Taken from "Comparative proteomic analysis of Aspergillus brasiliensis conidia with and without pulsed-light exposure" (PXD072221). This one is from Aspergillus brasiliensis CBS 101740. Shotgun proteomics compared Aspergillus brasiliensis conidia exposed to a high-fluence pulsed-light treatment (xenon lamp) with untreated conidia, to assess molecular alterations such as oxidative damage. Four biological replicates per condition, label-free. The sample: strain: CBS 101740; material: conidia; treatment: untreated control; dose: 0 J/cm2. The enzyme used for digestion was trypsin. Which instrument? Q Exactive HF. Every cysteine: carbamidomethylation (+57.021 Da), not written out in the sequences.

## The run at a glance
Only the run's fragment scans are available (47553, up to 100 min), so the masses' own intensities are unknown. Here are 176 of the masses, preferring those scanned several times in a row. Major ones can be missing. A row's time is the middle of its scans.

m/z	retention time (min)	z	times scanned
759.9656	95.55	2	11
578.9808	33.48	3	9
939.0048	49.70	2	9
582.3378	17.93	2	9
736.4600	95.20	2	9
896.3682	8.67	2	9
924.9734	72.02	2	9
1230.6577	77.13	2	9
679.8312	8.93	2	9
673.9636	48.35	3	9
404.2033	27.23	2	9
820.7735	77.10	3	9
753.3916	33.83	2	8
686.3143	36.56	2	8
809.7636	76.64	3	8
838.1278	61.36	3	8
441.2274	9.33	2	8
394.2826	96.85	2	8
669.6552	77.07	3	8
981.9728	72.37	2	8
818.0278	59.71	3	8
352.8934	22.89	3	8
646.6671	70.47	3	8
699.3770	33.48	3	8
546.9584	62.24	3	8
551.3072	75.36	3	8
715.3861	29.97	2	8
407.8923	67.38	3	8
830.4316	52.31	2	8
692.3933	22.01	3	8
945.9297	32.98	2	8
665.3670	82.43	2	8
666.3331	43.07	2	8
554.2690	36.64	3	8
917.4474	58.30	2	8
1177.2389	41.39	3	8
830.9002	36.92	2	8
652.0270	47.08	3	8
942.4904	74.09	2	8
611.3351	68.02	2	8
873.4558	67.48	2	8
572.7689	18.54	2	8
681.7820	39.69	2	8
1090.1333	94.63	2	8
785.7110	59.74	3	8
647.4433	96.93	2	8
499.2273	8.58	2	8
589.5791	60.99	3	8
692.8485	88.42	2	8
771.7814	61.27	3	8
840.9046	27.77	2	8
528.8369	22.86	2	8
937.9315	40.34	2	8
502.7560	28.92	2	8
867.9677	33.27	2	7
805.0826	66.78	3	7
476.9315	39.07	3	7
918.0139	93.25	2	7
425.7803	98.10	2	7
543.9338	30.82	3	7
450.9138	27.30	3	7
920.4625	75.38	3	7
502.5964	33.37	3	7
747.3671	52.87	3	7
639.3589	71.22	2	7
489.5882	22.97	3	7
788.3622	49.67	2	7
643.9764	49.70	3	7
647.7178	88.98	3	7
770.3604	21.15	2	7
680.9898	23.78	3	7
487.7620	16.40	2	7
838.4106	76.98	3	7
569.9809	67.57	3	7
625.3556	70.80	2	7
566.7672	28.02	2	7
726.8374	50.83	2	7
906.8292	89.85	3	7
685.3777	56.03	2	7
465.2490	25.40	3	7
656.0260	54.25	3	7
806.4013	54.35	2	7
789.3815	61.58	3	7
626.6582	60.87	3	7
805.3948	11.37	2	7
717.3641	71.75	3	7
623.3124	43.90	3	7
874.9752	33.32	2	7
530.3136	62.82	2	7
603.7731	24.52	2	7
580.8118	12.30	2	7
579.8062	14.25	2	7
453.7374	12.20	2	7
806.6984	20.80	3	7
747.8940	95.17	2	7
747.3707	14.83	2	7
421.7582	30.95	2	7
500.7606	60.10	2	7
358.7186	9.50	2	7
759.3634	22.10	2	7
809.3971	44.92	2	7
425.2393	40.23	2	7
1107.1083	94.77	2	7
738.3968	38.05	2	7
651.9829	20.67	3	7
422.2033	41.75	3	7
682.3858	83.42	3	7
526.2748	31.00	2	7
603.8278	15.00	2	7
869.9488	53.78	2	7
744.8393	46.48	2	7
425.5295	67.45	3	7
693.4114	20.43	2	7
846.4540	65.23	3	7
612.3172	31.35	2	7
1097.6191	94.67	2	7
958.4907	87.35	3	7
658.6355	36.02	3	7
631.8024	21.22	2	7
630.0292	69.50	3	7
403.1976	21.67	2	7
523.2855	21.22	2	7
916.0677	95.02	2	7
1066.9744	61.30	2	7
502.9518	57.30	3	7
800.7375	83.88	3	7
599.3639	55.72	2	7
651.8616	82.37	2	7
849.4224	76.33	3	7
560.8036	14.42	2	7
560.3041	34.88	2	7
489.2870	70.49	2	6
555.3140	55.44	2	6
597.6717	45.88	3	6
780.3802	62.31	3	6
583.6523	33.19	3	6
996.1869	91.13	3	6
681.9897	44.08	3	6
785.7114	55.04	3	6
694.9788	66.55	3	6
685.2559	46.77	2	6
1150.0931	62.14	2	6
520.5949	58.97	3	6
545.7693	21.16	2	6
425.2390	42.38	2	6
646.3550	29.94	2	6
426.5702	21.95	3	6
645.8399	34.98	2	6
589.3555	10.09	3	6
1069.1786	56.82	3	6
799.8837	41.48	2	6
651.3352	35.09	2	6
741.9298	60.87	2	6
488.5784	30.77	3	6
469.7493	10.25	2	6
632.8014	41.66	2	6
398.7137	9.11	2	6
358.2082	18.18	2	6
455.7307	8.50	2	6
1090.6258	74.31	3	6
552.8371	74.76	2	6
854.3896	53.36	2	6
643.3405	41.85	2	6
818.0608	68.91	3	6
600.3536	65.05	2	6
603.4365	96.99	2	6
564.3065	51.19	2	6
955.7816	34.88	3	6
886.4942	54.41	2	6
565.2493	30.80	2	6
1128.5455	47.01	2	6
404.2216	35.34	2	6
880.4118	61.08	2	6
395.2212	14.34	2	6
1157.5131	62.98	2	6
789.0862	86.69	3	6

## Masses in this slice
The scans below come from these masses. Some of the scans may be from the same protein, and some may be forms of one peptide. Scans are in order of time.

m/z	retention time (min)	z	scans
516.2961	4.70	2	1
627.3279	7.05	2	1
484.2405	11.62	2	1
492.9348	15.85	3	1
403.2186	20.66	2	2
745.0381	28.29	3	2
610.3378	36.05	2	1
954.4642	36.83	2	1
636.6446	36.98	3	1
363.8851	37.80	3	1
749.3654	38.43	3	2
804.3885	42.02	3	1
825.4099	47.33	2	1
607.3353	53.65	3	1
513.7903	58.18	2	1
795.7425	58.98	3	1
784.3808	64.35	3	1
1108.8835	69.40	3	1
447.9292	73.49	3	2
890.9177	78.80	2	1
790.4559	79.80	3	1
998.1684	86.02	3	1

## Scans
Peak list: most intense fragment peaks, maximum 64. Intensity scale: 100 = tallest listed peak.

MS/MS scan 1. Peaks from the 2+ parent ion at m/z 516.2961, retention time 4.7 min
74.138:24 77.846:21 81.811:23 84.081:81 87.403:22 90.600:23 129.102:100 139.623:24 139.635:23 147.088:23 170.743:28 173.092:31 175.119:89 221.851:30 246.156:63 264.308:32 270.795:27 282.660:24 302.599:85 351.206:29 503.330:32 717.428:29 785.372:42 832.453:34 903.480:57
Ranked matches:
* KADVDLSKR, probability 99%
Source protein: Ribosomal protein S13p/S18e (ASPBRDRAFT_205622, A0A1L9UNP1)
Annotated peaks: immonium K-NH3 (84.081); y1 (175.119); y4 (503.330); y6 (717.428); y7 (832.453)

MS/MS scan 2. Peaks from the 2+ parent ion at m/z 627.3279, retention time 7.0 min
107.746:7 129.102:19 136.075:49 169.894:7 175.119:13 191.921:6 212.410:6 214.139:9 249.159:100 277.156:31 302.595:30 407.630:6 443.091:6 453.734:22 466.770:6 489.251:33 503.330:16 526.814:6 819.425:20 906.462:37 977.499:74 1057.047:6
Ranked matches:
* YIASGSGDKTVR, probability 90%
Source protein: Transcriptional repressor Tup1 N-terminal domain-containing protein (ASPBRDRAFT_77492, A0A1L9UC97)
Annotated peaks: immonium Y (136.075); y1 (175.119); a2 (249.159); b2 (277.156); y9++ (453.734); y10++ (489.251); y4 (503.330); y8 (819.425); y9 (906.462); y10 (977.499)

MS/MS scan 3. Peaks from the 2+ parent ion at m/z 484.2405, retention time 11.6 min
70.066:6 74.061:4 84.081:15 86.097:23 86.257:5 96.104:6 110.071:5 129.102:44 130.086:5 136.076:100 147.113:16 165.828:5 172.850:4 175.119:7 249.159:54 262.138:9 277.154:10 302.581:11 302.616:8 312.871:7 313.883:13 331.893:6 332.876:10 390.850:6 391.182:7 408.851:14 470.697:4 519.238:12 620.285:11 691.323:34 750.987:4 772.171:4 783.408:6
Ranked matches:
* YLATGAEDK, probability 99%
Source protein: Transcriptional repressor Tup1 N-terminal domain-containing protein (ASPBRDRAFT_77492, A0A1L9UC97)
Annotated peaks: immonium T (74.061); immonium K-NH3 (84.081); immonium L/I (86.097); y1-H2O (129.102); y1-NH3 (130.086); immonium Y (136.076); y1 (147.113); a2 (249.159); y2 (262.138); b2 (277.154); y3 (391.182); y5 (519.238); y6 (620.285); y7 (691.323)

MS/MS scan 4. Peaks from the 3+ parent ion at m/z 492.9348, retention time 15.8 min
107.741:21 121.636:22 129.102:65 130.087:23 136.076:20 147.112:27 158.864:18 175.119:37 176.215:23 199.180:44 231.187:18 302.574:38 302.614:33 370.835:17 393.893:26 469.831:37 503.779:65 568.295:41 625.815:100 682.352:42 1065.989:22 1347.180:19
Ranked matches:
* LLDEPERHQIAR, probability 90%
Source protein: Transcription elongation factor Spt6 (ASPBRDRAFT_168088, A0A1L9V3E8)
Annotated peaks: y1 (175.119); a2 (199.180); y8++ (503.779); b5 (568.295); y10++ (625.815); y11++ (682.352)

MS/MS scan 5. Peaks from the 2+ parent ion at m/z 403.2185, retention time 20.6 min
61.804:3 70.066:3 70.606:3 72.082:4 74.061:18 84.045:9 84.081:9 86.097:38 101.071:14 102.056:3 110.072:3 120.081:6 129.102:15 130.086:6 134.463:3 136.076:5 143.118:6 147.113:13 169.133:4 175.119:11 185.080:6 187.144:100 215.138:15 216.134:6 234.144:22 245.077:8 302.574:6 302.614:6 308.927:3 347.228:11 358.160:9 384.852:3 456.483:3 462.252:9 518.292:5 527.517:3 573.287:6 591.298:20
Ranked matches:
* TLEDLSK, probability 99%
Source protein: EthD domain-containing protein (ASPBRDRAFT_164061, A0A1L9U3Z6)
Annotated peaks: a1 (74.061); immonium E-H2O (84.045); immonium K-NH3 (84.081); immonium L/I (86.097); immonium E (102.056); y1-H2O (129.102); y1-NH3 (130.086); y1 (147.113); a2 (187.144); b2 (215.138); y2-H2O (216.134); y2 (234.144); internal-ED (245.077); y3 (347.228); internal-LED (358.160); y4 (462.252); y5-H2O (573.287); y5 (591.298)

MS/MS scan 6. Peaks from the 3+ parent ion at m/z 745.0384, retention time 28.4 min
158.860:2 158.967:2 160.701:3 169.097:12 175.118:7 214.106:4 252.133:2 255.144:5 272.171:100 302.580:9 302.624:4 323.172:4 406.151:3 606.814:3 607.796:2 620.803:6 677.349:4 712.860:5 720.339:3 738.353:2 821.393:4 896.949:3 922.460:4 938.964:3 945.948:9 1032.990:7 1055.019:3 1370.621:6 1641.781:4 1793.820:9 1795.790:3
Ranked matches:
* APPGPATPQQTHQLAYTSDPR, probability 90%
Source protein: Transcriptional repressor Tup1 N-terminal domain-containing protein (ASPBRDRAFT_77492, A0A1L9UC97)
Annotated peaks: b2 (169.097); y1 (175.118); internal-PPG (252.133); y2-NH3 (255.144); y2 (272.171); b4 (323.172); b14++ (712.860); y6-H2O (720.339); y6 (738.353); y14++ (821.393); y8 (922.460); y19++ (1032.990); y14 (1641.781)

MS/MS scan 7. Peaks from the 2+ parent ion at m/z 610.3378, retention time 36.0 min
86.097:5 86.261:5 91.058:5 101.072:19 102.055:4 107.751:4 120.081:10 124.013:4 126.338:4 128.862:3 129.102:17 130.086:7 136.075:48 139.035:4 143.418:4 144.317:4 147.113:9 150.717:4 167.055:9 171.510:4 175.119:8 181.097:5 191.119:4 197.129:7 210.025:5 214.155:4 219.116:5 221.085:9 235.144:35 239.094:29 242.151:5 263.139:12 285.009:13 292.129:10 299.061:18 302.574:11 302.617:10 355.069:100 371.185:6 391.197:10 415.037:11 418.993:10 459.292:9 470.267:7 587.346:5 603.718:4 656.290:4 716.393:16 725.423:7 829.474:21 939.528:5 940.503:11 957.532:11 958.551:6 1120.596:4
Ranked matches:
* VYQLEQAQLK, probability 99%
Source protein: Transcriptional repressor Tup1 N-terminal domain-containing protein (ASPBRDRAFT_77492, A0A1L9UC97)
Annotated peaks: immonium L/I (86.097); immonium Q (101.072); immonium E (102.055); y1-H2O (129.102); y1-NH3 (130.086); immonium Y (136.075); y1 (147.113); a2 (235.144); b2 (263.139); b3 (391.197); y4 (459.292); y8-H2O++ (470.267); y5 (587.346); y6 (716.393); y7 (829.474); y8-H2O (939.528); y8-NH3 (940.503); y8 (957.532); y9 (1120.596)

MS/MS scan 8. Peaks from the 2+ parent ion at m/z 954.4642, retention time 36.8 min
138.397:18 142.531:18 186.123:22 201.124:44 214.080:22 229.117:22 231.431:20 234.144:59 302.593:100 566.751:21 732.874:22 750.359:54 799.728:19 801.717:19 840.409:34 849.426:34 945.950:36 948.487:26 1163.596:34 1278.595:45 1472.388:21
Ranked matches:
* DITDGKDSQVVSNSLDSK, probability 90%
Source protein: Ribosomal protein S13p/S18e (ASPBRDRAFT_205622, A0A1L9UNP1)
Annotated peaks: internal-GK (186.123); a2 (201.124); b2 (229.117); y2 (234.144); y7 (750.359); y16++ (840.409); y8 (849.426); precursor-NH3++ (945.950); y9 (948.487); y11 (1163.596); y12 (1278.595)

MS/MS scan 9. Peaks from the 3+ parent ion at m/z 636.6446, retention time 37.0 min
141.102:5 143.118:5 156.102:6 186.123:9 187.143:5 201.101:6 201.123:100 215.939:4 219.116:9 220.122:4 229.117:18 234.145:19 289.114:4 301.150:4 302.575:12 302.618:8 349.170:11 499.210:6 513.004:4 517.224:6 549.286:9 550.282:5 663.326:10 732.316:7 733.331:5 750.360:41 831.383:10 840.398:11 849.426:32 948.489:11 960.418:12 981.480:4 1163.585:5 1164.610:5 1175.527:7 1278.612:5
The same neutral mass as scan 8, at another charge and at about the same time. Shared peaks include scan 8's b2, y2, y7, y8, y9, y11, y12 and y16++.
Ranked matches:
* DITDGKDSQVVSNSLDSK, probability 99%
Source protein: Ribosomal protein S13p/S18e (ASPBRDRAFT_205622, A0A1L9UNP1)
Annotated peaks: internal-GK (186.123); a2 (201.123); b2 (229.117); y2 (234.145); internal-SNS (289.114); internal-DGK (301.150); y3 (349.170); y5 (549.286); y6 (663.326); y7-NH3 (733.331); y7 (750.360); y16++ (840.398); y8 (849.426); y9 (948.489); b9 (960.418); y11 (1163.585); y12 (1278.612)

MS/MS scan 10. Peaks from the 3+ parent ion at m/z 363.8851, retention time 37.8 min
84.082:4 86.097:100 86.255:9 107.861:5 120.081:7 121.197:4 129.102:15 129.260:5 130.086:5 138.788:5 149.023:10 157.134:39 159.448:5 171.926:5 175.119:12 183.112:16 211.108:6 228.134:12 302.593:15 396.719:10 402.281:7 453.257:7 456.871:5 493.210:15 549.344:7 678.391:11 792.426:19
Ranked matches:
* ALLNEFVKR, probability 99%
Source protein: Succinate--CoA ligase [ADP-forming] subunit alpha, mitochondrial (ASPBRDRAFT_132758, A0A1L9UAY3)
Annotated peaks: immonium K-NH3 (84.082); immonium L/I (86.097); immonium F (120.081); a2 (157.134); y1 (175.119); internal-LN (228.134); y6++ (396.719); y3 (402.281); y7++ (453.257); y4 (549.344); y5 (678.391); y6 (792.426)

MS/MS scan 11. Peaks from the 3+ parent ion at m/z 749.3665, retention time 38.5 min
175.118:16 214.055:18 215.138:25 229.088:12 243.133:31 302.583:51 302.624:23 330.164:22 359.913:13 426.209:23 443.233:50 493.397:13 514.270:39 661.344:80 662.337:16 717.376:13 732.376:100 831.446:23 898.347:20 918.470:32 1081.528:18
Ranked matches:
* LESPDGHKDSVYSVAFAPNGR, probability 99%
Source protein: Transcriptional repressor Tup1 N-terminal domain-containing protein (ASPBRDRAFT_77492, A0A1L9UC97)
Annotated peaks: y1 (175.118); a2 (215.138); b2 (243.133); b3 (330.164); y4-NH3 (426.209); y4 (443.233); y5 (514.270); y6 (661.344); y7 (732.376); y8 (831.446); y9 (918.470); y10 (1081.528)

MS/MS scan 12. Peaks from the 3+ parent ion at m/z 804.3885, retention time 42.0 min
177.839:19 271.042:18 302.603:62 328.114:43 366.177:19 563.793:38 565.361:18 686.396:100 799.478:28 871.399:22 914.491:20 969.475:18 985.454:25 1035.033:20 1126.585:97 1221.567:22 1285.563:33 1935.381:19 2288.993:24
Ranked matches:
* DRPGNM[Oxidation]LANWNPDDLPASQKR, probability 90%
Source protein: Transcriptional repressor Tup1 N-terminal domain-containing protein (ASPBRDRAFT_77492, A0A1L9UC97)
Annotated peaks: internal-PDD (328.114); y10++ (563.793); y6 (686.396); y7 (799.478); b8 (871.399); y8 (914.491); b9 (985.454); y10 (1126.585); b11-CH4SO (1221.567); b11 (1285.563)

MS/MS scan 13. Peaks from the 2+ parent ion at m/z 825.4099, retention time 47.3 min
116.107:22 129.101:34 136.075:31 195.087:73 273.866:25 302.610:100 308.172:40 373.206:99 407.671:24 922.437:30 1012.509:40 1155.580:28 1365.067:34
Ranked matches:
* HGIWGYAQVYTPEK with an M+1 precursor, probability 90%
Source protein: EthD domain-containing protein (ASPBRDRAFT_164061, A0A1L9U3Z6)
Annotated peaks: y1-H2O (129.101); immonium Y (136.075); b2 (195.087); b3 (308.172); y3 (373.206); b9 (1012.509); y10 (1155.580)

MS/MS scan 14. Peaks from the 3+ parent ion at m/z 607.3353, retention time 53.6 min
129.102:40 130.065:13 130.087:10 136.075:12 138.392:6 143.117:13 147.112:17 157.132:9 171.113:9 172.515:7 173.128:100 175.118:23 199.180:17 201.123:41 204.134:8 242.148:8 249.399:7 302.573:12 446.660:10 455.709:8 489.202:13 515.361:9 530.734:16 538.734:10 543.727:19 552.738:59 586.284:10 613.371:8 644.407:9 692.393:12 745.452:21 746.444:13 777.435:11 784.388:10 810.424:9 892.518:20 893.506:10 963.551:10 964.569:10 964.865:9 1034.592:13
Ranked matches:
* SIADGKDVAAFTELVKR, probability 99%
Source protein: Transcription elongation factor Spt6 (ASPBRDRAFT_168088, A0A1L9V3E8)
Annotated peaks: a2 (173.128); y1 (175.118); b2 (201.123); internal-VAA (242.148); y4 (515.361); y5 (644.407); y6 (745.452); y15++ (810.424); y7 (892.518); y8 (963.551); y9 (1034.592)

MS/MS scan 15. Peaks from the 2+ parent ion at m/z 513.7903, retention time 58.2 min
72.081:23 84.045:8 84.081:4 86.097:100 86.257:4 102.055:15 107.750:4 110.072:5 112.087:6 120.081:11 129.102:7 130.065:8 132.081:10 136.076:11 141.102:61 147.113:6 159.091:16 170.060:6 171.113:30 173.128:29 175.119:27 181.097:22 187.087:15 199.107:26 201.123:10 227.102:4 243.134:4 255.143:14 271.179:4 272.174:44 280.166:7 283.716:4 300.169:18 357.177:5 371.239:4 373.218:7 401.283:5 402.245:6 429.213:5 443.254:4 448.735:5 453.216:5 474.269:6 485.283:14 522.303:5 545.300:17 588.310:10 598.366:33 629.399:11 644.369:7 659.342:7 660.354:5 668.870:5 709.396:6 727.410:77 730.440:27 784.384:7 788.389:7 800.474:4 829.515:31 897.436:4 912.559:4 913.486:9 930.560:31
Ranked matches:
* LWELNVPR, probability 99%
Source protein: Transcriptional repressor Tup1 N-terminal domain-containing protein (ASPBRDRAFT_77492, A0A1L9UC97)
Annotated peaks: immonium V (72.081); immonium E-H2O (84.045); immonium L/I (86.097); immonium E (102.055); immonium R-NH3 (112.087); immonium W (159.091); y1 (175.119); internal-EL (243.134); y2-NH3 (255.143); y2 (272.174); b2 (300.169); internal-ELN (357.177); y3 (371.239); b3 (429.213); y7-NH3++ (448.735); y4 (485.283); y5 (598.366); y6-H2O (709.396); y6 (727.410); y7 (913.486)

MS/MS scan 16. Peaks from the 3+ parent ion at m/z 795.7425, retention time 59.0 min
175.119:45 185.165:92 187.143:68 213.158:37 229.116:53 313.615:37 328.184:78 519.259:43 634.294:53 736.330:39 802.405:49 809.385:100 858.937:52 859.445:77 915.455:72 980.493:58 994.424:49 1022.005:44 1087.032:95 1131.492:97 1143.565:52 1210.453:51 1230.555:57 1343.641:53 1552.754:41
Ranked matches:
* VLDVELVHHLVHDSVVCCVR, probability 99%
Source protein: Transcriptional repressor Tup1 N-terminal domain-containing protein (ASPBRDRAFT_77492, A0A1L9UC97)
Annotated peaks: y1 (175.119); a2 (185.165); b2 (213.158); internal-LD (229.116); b3 (328.184); y13++ (809.385); y15++ (915.455); y8 (994.424); y18++ (1087.032); y9 (1131.492); y19++ (1143.565); y10 (1230.555); y11 (1343.641)

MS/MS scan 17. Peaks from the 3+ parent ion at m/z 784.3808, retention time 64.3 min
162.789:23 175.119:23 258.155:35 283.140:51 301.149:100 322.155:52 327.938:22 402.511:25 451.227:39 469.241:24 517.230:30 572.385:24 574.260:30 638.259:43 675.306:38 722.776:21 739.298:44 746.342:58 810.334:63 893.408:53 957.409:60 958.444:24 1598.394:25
Ranked matches:
* NSVISVAPSPTNNLFATGSGDM[Oxidation]R, probability 90%
Source protein: Transcriptional repressor Tup1 N-terminal domain-containing protein (ASPBRDRAFT_77492, A0A1L9UC97)
Annotated peaks: y1 (175.119); y2-CH4SO (258.155); b3-H2O (283.140); b3 (301.149); y2 (322.155); y6-CH4SO (574.260); y6 (638.259); y7-CH4SO (675.306); y7 (739.298); y8-CH4SO (746.342); y8 (810.334); y9-CH4SO (893.408); y9 (957.409)

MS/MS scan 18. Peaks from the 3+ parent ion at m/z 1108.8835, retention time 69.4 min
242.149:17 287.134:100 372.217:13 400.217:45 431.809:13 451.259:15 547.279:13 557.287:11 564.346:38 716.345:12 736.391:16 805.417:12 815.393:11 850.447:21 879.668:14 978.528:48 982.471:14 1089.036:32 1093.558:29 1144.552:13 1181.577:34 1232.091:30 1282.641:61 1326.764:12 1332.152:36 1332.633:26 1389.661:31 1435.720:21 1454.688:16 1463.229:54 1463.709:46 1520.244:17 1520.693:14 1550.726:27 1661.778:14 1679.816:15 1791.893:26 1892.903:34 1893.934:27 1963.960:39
Ranked matches:
* SAQIFDVTTGQNVATLQDENVDKNGDLYIR, probability 99%
Source protein: Transcriptional repressor Tup1 N-terminal domain-containing protein (ASPBRDRAFT_77492, A0A1L9UC97)
Annotated peaks: internal-QI (242.149); b3 (287.134); b4 (400.217); y3 (451.259); b5 (547.279); y4 (564.346); y6 (736.391); y7 (850.447); y8 (978.528); y17++ (982.471); y19++ (1089.036); y9 (1093.558); y20-NH3++ (1144.552); y21++ (1181.577); y22++ (1232.091); y23++ (1282.641); y24++ (1332.152); y25++ (1389.661); y12 (1435.720); y26-NH3++ (1454.688); y26++ (1463.229); y13 (1550.726); y14-NH3 (1661.778); y15 (1791.893); y16 (1892.903); y17 (1963.960)

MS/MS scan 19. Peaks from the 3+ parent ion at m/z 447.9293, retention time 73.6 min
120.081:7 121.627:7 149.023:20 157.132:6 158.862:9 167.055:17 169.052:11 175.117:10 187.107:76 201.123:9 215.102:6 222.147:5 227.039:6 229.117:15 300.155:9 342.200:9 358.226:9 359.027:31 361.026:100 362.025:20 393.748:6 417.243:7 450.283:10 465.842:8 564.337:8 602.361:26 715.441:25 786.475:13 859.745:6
Ranked matches:
* DVLDLALGKLER, probability 99%
Source protein: Transcription elongation factor Spt6 (ASPBRDRAFT_168088, A0A1L9V3E8)
Annotated peaks: y1 (175.117); a2 (187.107); internal-LD-CO (201.123); b2 (215.102); internal-LD (229.117); internal-DLA (300.155); internal-LDL (342.200); y6++ (358.226); y7++ (393.748); y3 (417.243); y8++ (450.283); y10++ (564.337); y5 (602.361); y6 (715.441); y7 (786.475)

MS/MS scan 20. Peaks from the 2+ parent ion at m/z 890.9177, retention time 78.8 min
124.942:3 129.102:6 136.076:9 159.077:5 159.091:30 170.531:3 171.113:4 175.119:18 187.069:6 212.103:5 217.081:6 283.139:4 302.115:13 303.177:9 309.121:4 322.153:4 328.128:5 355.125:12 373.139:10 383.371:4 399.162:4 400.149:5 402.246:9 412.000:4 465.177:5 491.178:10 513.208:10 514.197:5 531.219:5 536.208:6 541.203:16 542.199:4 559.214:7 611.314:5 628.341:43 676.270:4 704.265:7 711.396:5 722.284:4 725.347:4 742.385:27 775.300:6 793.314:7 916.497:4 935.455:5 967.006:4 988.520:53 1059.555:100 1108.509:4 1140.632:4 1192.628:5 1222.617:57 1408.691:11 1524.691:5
Ranked matches:
* EGADWYAVFNPEVQR, probability 99%
Source protein: Transcriptional repressor Tup1 N-terminal domain-containing protein (ASPBRDRAFT_77492, A0A1L9UC97)
Annotated peaks: immonium Y (136.076); a2 (159.077); immonium W (159.091); internal-AV (171.113); y1 (175.119); b2 (187.069); internal-NP (212.103); internal-DW (302.115); y2 (303.177); b4-H2O (355.125); b4 (373.139); y3 (402.246); internal-DWY (465.177); a5 (531.219); b5-H2O (541.203); b5 (559.214); y5-NH3 (611.314); y5 (628.341); b6-H2O (704.265); b6 (722.284); y6 (742.385); b7-H2O (775.300); b7 (793.314); y8 (988.520); y9 (1059.555); y10 (1222.617); y11 (1408.691)

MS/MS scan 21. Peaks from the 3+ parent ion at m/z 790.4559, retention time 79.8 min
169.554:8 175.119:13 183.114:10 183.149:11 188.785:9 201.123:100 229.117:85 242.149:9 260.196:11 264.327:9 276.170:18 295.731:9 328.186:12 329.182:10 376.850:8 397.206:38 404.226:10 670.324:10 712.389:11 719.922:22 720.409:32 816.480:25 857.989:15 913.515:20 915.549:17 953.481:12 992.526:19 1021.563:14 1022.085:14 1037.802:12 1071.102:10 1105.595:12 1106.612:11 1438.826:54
Ranked matches:
* DIVSIQFKPGQQLVSQDLLLK, probability 90%
Source protein: Transcription elongation factor Spt6 (ASPBRDRAFT_168088, A0A1L9V3E8)
Annotated peaks: a2 (201.123); b2 (229.117); internal-IQ (242.149); y2 (260.196); internal-FK (276.170); b3 (328.186); internal-SIQ (329.182); b4-H2O (397.206); internal-QFK (404.226); y13++ (719.922); y7 (816.480); b8-H2O (913.515); y8 (915.549); y13 (1438.826)

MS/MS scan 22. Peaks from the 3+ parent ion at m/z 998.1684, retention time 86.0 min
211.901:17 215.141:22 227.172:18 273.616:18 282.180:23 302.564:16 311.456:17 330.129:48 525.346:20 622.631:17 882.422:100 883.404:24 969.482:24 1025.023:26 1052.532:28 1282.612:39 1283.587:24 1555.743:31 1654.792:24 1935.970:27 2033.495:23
Ranked matches:
* GIEEAIEAEIPLAVCITEGIPQHDMVR with an M+2 precursor, probability 90%
Source protein: Succinate--CoA ligase [ADP-forming] subunit alpha, mitochondrial (ASPBRDRAFT_132758, A0A1L9UAY3)
Annotated peaks: internal-PLA (282.180); internal-EEA (330.129); y7 (882.422); y18++ (1025.023); y9 (1052.532); y11 (1282.612); y13 (1555.743); y14 (1654.792); y17 (1935.970)

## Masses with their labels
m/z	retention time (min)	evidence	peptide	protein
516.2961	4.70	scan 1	KADVDLSKR	Ribosomal protein S13p/S18e (A0A1L9UNP1)
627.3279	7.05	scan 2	YIASGSGDKTVR	Transcriptional repressor Tup1 N-terminal domain-containing protein (A0A1L9UC97)
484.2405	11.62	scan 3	YLATGAEDK	Transcriptional repressor Tup1 N-terminal domain-containing protein (A0A1L9UC97)
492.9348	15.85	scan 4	LLDEPERHQIAR	Transcription elongation factor Spt6 (A0A1L9V3E8)
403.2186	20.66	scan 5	TLEDLSK	EthD domain-containing protein (A0A1L9U3Z6)
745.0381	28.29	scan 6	APPGPATPQQTHQLAYTSDPR	Transcriptional repressor Tup1 N-terminal domain-containing protein (A0A1L9UC97)
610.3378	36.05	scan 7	VYQLEQAQLK	Transcriptional repressor Tup1 N-terminal domain-containing protein (A0A1L9UC97)
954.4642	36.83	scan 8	DITDGKDSQVVSNSLDSK	Ribosomal protein S13p/S18e (A0A1L9UNP1)
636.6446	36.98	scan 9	DITDGKDSQVVSNSLDSK	Ribosomal protein S13p/S18e (A0A1L9UNP1)
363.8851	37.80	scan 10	ALLNEFVKR	Succinate--CoA ligase [ADP-forming] subunit alpha, mitochondrial (A0A1L9UAY3)
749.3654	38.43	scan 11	LESPDGHKDSVYSVAFAPNGR	Transcriptional repressor Tup1 N-terminal domain-containing protein (A0A1L9UC97)
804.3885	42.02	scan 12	DRPGNM[Oxidation]LANWNPDDLPASQKR	Transcriptional repressor Tup1 N-terminal domain-containing protein (A0A1L9UC97)
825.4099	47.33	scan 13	HGIWGYAQVYTPEK with an M+1 precursor	EthD domain-containing protein (A0A1L9U3Z6)
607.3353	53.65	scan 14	SIADGKDVAAFTELVKR	Transcription elongation factor Spt6 (A0A1L9V3E8)
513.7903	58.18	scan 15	LWELNVPR	Transcriptional repressor Tup1 N-terminal domain-containing protein (A0A1L9UC97)
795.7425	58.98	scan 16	VLDVELVHHLVHDSVVCCVR	Transcriptional repressor Tup1 N-terminal domain-containing protein (A0A1L9UC97)
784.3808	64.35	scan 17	NSVISVAPSPTNNLFATGSGDM[Oxidation]R	Transcriptional repressor Tup1 N-terminal domain-containing protein (A0A1L9UC97)
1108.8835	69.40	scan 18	SAQIFDVTTGQNVATLQDENVDKNGDLYIR	Transcriptional repressor Tup1 N-terminal domain-containing protein (A0A1L9UC97)
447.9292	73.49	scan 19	DVLDLALGKLER	Transcription elongation factor Spt6 (A0A1L9V3E8)
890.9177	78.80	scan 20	EGADWYAVFNPEVQR	Transcriptional repressor Tup1 N-terminal domain-containing protein (A0A1L9UC97)
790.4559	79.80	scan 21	DIVSIQFKPGQQLVSQDLLLK	Transcription elongation factor Spt6 (A0A1L9V3E8)
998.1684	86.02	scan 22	GIEEAIEAEIPLAVCITEGIPQHDMVR with an M+2 precursor	Succinate--CoA ligase [ADP-forming] subunit alpha, mitochondrial (A0A1L9UAY3)

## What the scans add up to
- Scans 1, 8 and 9: 2 peptides of Ribosomal protein S13p/S18e (ASPBRDRAFT_205622, A0A1L9UNP1). These scans cover residues 54-62 and 96-113 of its 160 residues.
- Scans 2, 3, 6, 7, 11, 12, 15, 16, 17, 18 and 20: 11 peptides of Transcriptional repressor Tup1 N-terminal domain-containing protein (ASPBRDRAFT_77492, A0A1L9UC97). These scans cover residues 55-64, 198-218, 237-292, 307-336, 346-354, 388-399, 453-473, 486-493 and 557-579 of its 591 residues.
- Scans 4, 14, 19 and 21: 4 peptides of Transcription elongation factor Spt6 (ASPBRDRAFT_168088, A0A1L9V3E8). These scans cover residues 270-281, 653-664, 755-771 and 872-892 of its 1415 residues.
- Scans 5 and 13: 2 peptides of EthD domain-containing protein (ASPBRDRAFT_164061, A0A1L9U3Z6). These scans cover residues 46-59 and 90-96 of its 171 residues.
- Scans 10 and 22: 2 peptides of Succinate--CoA ligase [ADP-forming] subunit alpha, mitochondrial (ASPBRDRAFT_132758, A0A1L9UAY3). These scans cover residues 116-142 and 321-329 of its 332 residues.